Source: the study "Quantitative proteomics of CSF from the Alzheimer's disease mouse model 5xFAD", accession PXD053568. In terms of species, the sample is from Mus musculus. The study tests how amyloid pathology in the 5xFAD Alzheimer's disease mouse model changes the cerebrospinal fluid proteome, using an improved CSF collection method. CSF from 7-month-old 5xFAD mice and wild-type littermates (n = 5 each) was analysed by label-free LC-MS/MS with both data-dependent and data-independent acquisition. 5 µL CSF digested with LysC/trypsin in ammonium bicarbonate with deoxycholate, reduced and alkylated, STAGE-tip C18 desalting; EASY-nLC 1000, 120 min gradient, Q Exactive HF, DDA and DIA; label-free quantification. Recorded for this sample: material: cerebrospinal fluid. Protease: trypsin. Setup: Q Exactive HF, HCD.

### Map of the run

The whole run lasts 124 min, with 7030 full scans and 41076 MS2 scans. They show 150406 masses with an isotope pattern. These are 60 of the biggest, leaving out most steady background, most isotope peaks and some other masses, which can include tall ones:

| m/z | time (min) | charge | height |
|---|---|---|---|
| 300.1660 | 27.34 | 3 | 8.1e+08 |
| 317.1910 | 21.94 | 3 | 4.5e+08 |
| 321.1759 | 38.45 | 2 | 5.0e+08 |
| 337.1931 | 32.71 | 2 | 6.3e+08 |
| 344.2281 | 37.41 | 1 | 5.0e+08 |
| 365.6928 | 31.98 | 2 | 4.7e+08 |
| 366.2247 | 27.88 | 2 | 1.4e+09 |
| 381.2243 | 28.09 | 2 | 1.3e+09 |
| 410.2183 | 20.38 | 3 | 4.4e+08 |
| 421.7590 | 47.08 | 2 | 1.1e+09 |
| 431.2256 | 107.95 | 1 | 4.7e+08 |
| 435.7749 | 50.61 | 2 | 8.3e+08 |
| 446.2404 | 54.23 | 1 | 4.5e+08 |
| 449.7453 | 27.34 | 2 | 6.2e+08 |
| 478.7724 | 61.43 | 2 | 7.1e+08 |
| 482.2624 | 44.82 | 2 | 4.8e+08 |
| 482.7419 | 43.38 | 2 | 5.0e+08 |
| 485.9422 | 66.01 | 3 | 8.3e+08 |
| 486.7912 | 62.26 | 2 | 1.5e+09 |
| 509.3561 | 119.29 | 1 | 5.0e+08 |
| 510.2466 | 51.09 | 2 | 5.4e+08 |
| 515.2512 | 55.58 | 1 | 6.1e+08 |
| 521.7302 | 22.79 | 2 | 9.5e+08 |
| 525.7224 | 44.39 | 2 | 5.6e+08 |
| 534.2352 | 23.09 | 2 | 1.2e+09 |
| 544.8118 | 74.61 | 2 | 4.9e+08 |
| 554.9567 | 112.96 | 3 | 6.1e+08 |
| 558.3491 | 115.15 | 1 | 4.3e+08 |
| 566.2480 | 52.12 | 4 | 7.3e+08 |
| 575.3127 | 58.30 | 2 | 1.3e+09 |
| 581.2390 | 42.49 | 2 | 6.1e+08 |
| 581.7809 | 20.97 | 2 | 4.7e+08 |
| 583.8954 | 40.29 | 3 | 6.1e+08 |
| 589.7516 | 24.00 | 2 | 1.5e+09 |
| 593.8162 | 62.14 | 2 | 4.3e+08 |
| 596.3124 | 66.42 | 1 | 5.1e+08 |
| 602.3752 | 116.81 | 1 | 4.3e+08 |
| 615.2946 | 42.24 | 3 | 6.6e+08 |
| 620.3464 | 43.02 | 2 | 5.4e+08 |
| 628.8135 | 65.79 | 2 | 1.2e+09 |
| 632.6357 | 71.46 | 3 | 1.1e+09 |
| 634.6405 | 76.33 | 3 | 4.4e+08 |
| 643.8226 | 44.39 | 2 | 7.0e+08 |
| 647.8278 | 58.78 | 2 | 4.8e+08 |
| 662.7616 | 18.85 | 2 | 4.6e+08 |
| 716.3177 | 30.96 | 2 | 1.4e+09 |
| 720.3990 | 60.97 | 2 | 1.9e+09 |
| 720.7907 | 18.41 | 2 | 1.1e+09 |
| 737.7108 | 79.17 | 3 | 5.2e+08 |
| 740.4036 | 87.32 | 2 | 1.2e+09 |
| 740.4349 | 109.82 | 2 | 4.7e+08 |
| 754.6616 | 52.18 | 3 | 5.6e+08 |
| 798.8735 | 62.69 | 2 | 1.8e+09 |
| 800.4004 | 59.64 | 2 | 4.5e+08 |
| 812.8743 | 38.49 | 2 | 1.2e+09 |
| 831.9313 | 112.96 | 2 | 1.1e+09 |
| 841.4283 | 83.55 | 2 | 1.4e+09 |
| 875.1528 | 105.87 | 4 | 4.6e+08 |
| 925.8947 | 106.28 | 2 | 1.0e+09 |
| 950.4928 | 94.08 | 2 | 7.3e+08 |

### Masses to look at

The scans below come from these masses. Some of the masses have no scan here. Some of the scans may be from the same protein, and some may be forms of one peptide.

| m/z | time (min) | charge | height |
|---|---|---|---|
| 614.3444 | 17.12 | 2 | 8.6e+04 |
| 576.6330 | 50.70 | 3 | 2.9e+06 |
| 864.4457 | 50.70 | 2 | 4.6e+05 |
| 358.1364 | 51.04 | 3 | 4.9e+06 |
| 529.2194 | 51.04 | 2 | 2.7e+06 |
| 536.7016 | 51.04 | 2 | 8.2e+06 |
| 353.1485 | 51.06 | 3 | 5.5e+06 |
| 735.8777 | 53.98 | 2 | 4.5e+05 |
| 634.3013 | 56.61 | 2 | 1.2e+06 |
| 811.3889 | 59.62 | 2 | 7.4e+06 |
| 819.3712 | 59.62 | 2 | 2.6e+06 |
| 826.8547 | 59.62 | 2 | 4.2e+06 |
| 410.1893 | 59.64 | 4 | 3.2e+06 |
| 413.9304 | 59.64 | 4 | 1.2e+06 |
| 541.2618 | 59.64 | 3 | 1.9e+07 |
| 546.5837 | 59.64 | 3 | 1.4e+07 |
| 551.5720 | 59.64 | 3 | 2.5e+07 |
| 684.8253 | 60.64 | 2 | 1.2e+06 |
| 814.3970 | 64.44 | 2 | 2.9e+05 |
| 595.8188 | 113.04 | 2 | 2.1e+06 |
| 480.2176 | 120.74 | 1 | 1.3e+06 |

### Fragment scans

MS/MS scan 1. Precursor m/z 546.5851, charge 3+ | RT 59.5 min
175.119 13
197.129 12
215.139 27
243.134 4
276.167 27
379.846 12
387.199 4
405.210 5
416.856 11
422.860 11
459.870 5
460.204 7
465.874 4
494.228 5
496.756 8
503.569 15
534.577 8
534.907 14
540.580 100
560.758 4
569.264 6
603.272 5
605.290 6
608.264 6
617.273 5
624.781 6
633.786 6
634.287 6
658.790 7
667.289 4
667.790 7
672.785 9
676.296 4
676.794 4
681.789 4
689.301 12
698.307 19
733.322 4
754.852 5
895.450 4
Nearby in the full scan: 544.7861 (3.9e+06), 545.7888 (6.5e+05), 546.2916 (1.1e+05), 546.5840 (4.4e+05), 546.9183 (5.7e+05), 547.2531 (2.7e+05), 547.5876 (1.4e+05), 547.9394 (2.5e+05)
Suggested sequence: ELEEQLGPVAEETR plus a calcium ion in place of two protons (+37.947 Da), site not determined (very likely, 90%)
From: Apolipoprotein E (Apoe, P08226)
Interpreted peaks: 175.119 (y1), 276.167 (y2), 405.210 (y3), 605.290 (y5), 633.786 (y11^2+), 422.860 (y11^3+), 698.307 (y12^2+), 465.874 (y12^3+), 754.852 (y13^2+), 503.569 (y13^3+), 243.134 (b2), 387.199 (y3-18), 624.781 (y11-18^2+), 689.301 (y12-18^2+), 215.139 (a2), 540.580 (p-18^3+), 197.129 (PV internal), 634.287 (y11^2+ isotope)

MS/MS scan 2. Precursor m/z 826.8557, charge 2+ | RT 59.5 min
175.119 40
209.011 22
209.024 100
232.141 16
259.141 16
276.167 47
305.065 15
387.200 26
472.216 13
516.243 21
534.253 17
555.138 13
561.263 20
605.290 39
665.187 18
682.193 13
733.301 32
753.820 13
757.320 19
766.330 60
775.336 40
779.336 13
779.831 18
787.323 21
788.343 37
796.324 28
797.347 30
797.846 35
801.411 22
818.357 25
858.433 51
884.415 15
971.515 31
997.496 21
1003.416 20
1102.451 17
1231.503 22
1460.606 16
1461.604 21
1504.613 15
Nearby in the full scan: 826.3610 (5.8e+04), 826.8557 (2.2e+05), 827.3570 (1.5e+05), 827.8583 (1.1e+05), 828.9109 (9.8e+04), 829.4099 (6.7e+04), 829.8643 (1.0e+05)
Relative to scan 1, this peptide measures about 14.96 Da heavier. Shared peaks include that scan's y1, y2 and y5.
Suggested sequence: ELEEQLGPVAEETR, carrying an iron(III) ion in place of three protons (+52.911 Da) at an undetermined site (very likely, 90%)
From: Apolipoprotein E (Apoe, P08226)
Interpreted peaks: 175.119 (y1), 276.167 (y2), 534.253 (y4), 605.290 (y5), 801.411 (y7), 858.433 (y8), 971.515 (y9), 682.193 (b5), 259.141 (y2-17), 387.200 (y3-18), 516.243 (y4-18)

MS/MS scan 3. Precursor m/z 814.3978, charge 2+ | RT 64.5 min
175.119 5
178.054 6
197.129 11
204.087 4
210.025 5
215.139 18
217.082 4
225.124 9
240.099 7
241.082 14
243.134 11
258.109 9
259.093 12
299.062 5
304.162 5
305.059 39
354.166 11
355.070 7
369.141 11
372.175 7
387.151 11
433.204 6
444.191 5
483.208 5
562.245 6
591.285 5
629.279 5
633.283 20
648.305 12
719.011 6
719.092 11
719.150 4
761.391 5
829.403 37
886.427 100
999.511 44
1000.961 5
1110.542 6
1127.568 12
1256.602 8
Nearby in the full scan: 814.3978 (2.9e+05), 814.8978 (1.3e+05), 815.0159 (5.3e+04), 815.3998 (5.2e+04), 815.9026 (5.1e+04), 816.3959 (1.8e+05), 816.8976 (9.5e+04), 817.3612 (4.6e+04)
Suggested sequence: ELEEQLGPVAEET[Formyl]R (very likely, 90%)
From: Apolipoprotein E (Apoe, P08226)
Interpreted peaks: 175.119 (y1), 304.162 (y2), 433.204 (y3), 562.245 (y4), 633.283 (y5), 829.403 (y7), 886.427 (y8), 999.511 (y9), 1127.568 (y10), 1256.602 (y11), 243.134 (b2), 372.175 (b3), 629.279 (b5), 1110.542 (y10-17), 225.124 (b2-18), 354.166 (b3-18), 483.208 (b4-18), 215.139 (a2), 197.129 (PV internal), 240.099 (EQ-18 internal), 241.082 (EE-18 internal), 258.109 (EQ internal), 259.093 (EE internal), 369.141 (EEQ-18 internal), 387.151 (EEQ internal)

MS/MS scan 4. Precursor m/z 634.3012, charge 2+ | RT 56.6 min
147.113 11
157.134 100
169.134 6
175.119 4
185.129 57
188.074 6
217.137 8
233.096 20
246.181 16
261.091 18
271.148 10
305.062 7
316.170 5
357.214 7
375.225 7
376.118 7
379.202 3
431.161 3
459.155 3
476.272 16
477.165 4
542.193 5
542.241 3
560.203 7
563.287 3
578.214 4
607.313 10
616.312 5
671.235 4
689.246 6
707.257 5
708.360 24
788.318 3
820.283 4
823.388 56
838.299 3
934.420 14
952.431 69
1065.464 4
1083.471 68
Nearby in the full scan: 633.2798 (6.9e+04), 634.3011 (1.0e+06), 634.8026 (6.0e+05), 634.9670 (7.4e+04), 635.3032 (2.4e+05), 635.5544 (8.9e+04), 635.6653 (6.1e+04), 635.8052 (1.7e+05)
Suggested sequence: ALMEDTMTEVK (near certain, 99%)
From: Apolipoprotein E (Apoe, P08226)
Interpreted peaks: 147.113 (y1), 246.181 (y2), 375.225 (y3), 476.272 (y4), 607.313 (y5), 708.360 (y6), 823.388 (y7), 952.431 (y8), 1083.471 (y9), 542.241 (y9^2+), 185.129 (b2), 316.170 (b3), 357.214 (y3-18), 934.420 (y8-18), 1065.464 (y9-18), 157.134 (a2), 233.096 (TM internal), 261.091 (ME internal), 376.118 (MED internal), 477.165 (MEDT internal)

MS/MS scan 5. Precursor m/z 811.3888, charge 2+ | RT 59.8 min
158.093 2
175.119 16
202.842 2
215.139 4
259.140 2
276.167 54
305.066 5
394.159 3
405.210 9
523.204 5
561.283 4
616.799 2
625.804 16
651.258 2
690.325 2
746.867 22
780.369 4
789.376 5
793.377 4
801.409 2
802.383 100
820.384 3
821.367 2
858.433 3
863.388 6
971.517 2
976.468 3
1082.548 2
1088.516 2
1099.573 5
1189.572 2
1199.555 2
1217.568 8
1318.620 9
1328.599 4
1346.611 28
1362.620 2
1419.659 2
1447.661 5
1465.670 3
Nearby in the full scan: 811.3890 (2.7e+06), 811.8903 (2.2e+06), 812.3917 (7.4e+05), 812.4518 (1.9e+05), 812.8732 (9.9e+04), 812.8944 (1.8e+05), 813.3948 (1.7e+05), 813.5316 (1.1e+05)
Relative to scan 1, this peptide measures about 15.97 Da lighter. Recurring here: that scan's y1, y2 and y3. Moved by the same mass, divided by the ion's charge: that scan's y12^2+ to 690.325, y13^2+ to 746.867.
Suggested sequence: ELEEQLGPVAEETR with a sodium ion in place of a proton (+21.982 Da) (unlocalised) (very likely, 90%)
From: Apolipoprotein E (Apoe, P08226)
Interpreted peaks: 175.119 (y1), 276.167 (y2), 405.210 (y3), 801.409 (y7), 858.433 (y8), 971.517 (y9), 1099.573 (y10), 690.325 (y12^2+), 746.867 (y13^2+), 394.159 (b3), 523.204 (b4), 651.258 (b5), 821.367 (b7), 1088.516 (b10), 1217.568 (b11), 1346.611 (b12), 1447.661 (b13), 158.093 (y1-17), 259.140 (y2-17), 1082.548 (y10-17), 1362.620 (y12-17), 1199.555 (b11-18), 1328.599 (b12-18), 215.139 (a2), 793.377 (a7), 1189.572 (a11), 1318.620 (a12), 1419.659 (a13), 802.383 (p-18^2+)

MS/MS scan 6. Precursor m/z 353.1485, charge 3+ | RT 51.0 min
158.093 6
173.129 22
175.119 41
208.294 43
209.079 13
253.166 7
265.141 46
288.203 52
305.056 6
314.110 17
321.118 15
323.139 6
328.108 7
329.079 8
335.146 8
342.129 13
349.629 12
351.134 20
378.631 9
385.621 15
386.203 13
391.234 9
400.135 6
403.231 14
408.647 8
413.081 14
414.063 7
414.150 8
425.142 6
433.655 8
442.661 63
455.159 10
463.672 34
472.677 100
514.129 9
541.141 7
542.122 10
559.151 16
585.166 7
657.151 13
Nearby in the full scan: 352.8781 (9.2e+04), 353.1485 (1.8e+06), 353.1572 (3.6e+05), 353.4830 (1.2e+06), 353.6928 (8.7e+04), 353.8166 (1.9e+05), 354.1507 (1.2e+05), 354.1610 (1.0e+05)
Suggested sequence: LGADMEDLR + a calcium ion in place of two protons (+37.947 Da) (site open) (very likely, 90%)
From: Apolipoprotein E (Apoe, P08226)
Interpreted peaks: 175.119 (y1), 288.203 (y2), 403.231 (y3), 408.647 (y6^2+), 472.677 (y8^2+), 158.093 (y1-17), 386.203 (y3-17), 400.135 (y6-17^2+), 463.672 (y8-18^2+), 413.081 (GAD[Cation:Ca]M internal), 414.063 (D[Cation:Ca]ME internal)

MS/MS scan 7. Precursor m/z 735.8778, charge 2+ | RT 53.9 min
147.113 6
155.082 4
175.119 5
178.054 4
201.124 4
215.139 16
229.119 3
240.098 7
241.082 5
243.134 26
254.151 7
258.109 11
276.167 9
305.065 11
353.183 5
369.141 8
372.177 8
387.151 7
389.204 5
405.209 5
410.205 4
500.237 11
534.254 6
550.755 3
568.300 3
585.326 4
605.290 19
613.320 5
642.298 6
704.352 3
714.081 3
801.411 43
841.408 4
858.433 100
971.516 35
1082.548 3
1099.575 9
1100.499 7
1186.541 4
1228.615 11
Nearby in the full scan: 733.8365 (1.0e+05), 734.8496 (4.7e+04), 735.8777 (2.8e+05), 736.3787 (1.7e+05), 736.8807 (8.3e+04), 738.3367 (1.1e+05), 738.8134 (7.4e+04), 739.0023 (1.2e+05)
Compared with scan 5, the neutral mass is about 151.02 Da lighter. Shared peaks include that scan's y1, y2, y3, y7, y8, y9 and y10. Moved by the same mass: that scan's b3 to 243.134 (b2 here), b4 to 372.177 (b3 here), b5 to 500.237 (b4 here).
Suggested sequence: LEEQLGPVAEETR (near certain, 99%)
From: Apolipoprotein E (Apoe, P08226)
Interpreted peaks: 175.119 (y1), 276.167 (y2), 405.209 (y3), 534.254 (y4), 605.290 (y5), 704.352 (y6), 801.411 (y7), 858.433 (y8), 971.516 (y9), 1099.575 (y10), 1228.615 (y11), 243.134 (b2), 372.177 (b3), 500.237 (b4), 613.320 (b5), 841.408 (y8-17), 1082.548 (y10-17), 215.139 (a2), 585.326 (a5), 155.082 (GP internal), 240.098 (EQ-18 internal), 254.151 (GPV internal), 258.109 (EQ internal), 369.141 (EEQ-18 internal), 387.151 (EEQ internal)

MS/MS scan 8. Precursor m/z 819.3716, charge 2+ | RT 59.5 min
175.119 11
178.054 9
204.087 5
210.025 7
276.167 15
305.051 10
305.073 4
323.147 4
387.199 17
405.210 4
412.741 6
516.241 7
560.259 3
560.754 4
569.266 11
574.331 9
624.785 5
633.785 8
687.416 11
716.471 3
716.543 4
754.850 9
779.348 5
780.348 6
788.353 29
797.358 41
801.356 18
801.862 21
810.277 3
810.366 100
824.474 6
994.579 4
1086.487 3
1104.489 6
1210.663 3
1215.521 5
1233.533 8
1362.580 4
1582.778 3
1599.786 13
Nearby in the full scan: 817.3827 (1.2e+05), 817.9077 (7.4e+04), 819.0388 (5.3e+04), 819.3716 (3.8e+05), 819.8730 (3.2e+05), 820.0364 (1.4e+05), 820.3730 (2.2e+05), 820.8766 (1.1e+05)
Suggested sequence: unidentified

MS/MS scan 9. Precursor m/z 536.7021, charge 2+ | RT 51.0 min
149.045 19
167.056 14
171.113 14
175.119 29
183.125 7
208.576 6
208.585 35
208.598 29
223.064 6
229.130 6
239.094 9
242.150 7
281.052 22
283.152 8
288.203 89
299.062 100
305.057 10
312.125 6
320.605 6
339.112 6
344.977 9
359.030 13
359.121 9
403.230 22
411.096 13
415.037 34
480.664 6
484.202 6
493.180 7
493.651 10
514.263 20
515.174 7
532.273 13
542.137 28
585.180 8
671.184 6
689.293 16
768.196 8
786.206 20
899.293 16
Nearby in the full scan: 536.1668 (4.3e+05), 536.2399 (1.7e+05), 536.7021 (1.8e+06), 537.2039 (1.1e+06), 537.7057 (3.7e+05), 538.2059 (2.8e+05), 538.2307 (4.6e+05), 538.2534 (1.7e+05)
Compared with scan 6, this peptide measures about 14.97 Da heavier. Recurring here: that scan's y1, y2 and y3.
Suggested sequence: LGADMEDLR and an iron(III) ion in place of three protons (+52.911 Da), position not fixed by the fragments (very likely, 90%)
From: Apolipoprotein E (Apoe, P08226)
Interpreted peaks: 175.119 (y1), 288.203 (y2), 403.230 (y3), 532.273 (y4), 171.113 (b2), 242.150 (b3), 514.263 (y4-18)

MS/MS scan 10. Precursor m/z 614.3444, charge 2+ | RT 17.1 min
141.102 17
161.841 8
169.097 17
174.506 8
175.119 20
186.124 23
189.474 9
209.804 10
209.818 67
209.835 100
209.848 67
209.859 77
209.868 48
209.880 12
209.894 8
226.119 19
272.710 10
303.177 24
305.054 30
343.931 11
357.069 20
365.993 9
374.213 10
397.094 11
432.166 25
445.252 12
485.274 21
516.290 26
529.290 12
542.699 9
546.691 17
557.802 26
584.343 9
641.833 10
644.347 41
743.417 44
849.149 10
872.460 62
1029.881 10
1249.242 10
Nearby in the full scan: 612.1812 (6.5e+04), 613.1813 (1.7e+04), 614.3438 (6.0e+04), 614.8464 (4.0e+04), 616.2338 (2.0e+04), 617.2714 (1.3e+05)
Suggested sequence: LGK[Carbamidomethyl]EVQAAQAR (likely, 70%)
From: Apolipoprotein E (Apoe, P08226), if the peptide is right
Interpreted peaks: 175.119 (y1), 374.213 (y3), 445.252 (y4), 516.290 (y5), 644.347 (y6), 743.417 (y7), 872.460 (y8), 529.290 (y9^2+), 557.802 (y10^2+), 485.274 (b4), 584.343 (b5)

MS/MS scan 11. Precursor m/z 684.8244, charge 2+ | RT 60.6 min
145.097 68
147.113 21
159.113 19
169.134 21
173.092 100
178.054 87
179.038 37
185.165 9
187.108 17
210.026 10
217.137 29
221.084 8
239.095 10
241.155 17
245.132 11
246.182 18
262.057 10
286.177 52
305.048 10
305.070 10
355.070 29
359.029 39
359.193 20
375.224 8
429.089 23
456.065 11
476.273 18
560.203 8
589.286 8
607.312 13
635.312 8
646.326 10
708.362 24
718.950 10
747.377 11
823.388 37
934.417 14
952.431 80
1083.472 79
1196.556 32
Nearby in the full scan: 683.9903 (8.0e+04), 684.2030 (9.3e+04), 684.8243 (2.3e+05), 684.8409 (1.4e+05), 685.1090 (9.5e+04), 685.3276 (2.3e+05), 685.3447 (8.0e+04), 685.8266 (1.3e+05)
Against scan 4, the neutral mass is about 101.05 Da heavier. Shared peaks include scan 4's y2, y3, y4, y5, y6, y7, y8 and y9. Moved by the same mass: that scan's b2 to 286.177 (b3 here).
Suggested sequence: TALMEDTMTEVK (near certain, 99%)
From: Apolipoprotein E (Apoe, P08226)
Interpreted peaks: 147.113 (y1), 246.182 (y2), 375.224 (y3), 476.273 (y4), 607.312 (y5), 708.362 (y6), 823.388 (y7), 952.431 (y8), 1083.472 (y9), 1196.556 (y10), 173.092 (b2), 286.177 (b3), 934.417 (y8-18), 145.097 (a2), 217.137 (LM-28 internal), 245.132 (LM internal)

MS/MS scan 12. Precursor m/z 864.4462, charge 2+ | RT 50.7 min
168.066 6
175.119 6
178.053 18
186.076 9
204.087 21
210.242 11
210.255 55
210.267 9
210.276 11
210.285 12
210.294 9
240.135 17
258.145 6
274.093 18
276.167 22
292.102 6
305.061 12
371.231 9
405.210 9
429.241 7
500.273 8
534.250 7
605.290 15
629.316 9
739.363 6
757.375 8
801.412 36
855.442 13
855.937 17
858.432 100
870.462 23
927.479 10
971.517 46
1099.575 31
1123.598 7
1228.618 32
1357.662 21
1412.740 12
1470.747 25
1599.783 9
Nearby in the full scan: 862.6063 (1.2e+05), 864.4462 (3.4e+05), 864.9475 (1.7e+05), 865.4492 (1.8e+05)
Relative to scan 7, the neutral mass is about 257.14 Da heavier. Shared peaks include that scan's y3, y4, y5, y7, y8, y9, y10 and y11. Shifted by that mass: that scan's b2 to 500.273 (b4 here), b3 to 629.316 (b5 here), b4 to 757.375 (b6 here), b5 to 870.462 (b7 here).
Suggested sequence: KELEEQLGPVAEETR (near certain, 99%)
From: Apolipoprotein E (Apoe, P08226)
Interpreted peaks: 175.119 (y1), 276.167 (y2), 405.210 (y3), 534.250 (y4), 605.290 (y5), 801.412 (y7), 858.432 (y8), 971.517 (y9), 1099.575 (y10), 1228.618 (y11), 1357.662 (y12), 1470.747 (y13), 1599.783 (y14), 258.145 (b2), 371.231 (b3), 500.273 (b4), 629.316 (b5), 757.375 (b6), 870.462 (b7), 927.479 (b8), 1123.598 (b10), 240.135 (b2-18), 739.363 (b6-18), 855.442 (p-18^2+), 855.937 (p-17^2+)

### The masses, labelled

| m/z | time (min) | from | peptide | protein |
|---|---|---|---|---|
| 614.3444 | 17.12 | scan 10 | LGK[Carbamidomethyl]EVQAAQAR (uncertain) | Apoe, if the peptide is right |
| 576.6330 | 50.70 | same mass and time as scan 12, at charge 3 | KELEEQLGPVAEETR | Apoe |
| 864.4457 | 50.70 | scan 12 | KELEEQLGPVAEETR | Apoe |
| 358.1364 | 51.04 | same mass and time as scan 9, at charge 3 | LGADMEDLR and an iron(III) ion in place of three protons (+52.911 Da), position not fixed by the fragments | Apoe |
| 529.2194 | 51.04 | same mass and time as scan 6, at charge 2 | LGADMEDLR plus a calcium ion in place of two protons (+37.947 Da), site not determined | Apoe |
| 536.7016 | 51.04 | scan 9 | LGADMEDLR with an iron(III) ion in place of three protons (+52.911 Da); the site is not settled | Apoe |
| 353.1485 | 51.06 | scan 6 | LGADMEDLR with a calcium ion in place of two protons (+37.947 Da); the site is not settled | Apoe |
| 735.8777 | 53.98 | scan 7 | LEEQLGPVAEETR | Apoe |
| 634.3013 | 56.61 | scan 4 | ALMEDTMTEVK | Apoe |
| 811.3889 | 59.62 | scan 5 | ELEEQLGPVAEETR, carrying a sodium ion in place of a proton (+21.982 Da) at an undetermined site | Apoe |
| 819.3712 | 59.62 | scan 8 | no label | - |
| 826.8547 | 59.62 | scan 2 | ELEEQLGPVAEETR + an iron(III) ion in place of three protons (+52.911 Da) (site open) | Apoe |
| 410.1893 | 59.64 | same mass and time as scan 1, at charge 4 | ELEEQLGPVAEETR with a calcium ion in place of two protons (+37.947 Da) (unlocalised) | Apoe |
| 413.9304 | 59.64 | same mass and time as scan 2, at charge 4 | ELEEQLGPVAEETR plus an iron(III) ion in place of three protons (+52.911 Da), site not determined | Apoe |
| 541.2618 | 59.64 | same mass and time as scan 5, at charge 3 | ELEEQLGPVAEETR + a sodium ion in place of a proton (+21.982 Da) (site open) | Apoe |
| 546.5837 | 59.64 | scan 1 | ELEEQLGPVAEETR, carrying a calcium ion in place of two protons (+37.947 Da) at an undetermined site | Apoe |
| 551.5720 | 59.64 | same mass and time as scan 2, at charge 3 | ELEEQLGPVAEETR + an iron(III) ion in place of three protons (+52.911 Da) (site open) | Apoe |
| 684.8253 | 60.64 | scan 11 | TALMEDTMTEVK | Apoe |
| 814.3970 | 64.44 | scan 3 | ELEEQLGPVAEET[Formyl]R | Apoe |
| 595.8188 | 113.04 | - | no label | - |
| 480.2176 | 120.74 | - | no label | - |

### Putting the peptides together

- Scans 1, 2, 3, 4, 5, 6, 7, 9, 11 and 12: 6 peptides of Apolipoprotein E (Apoe, P08226). These scans cover residues 71-82, 86-100 and 114-122 of its 311 residues. Scan 10 may belong here too.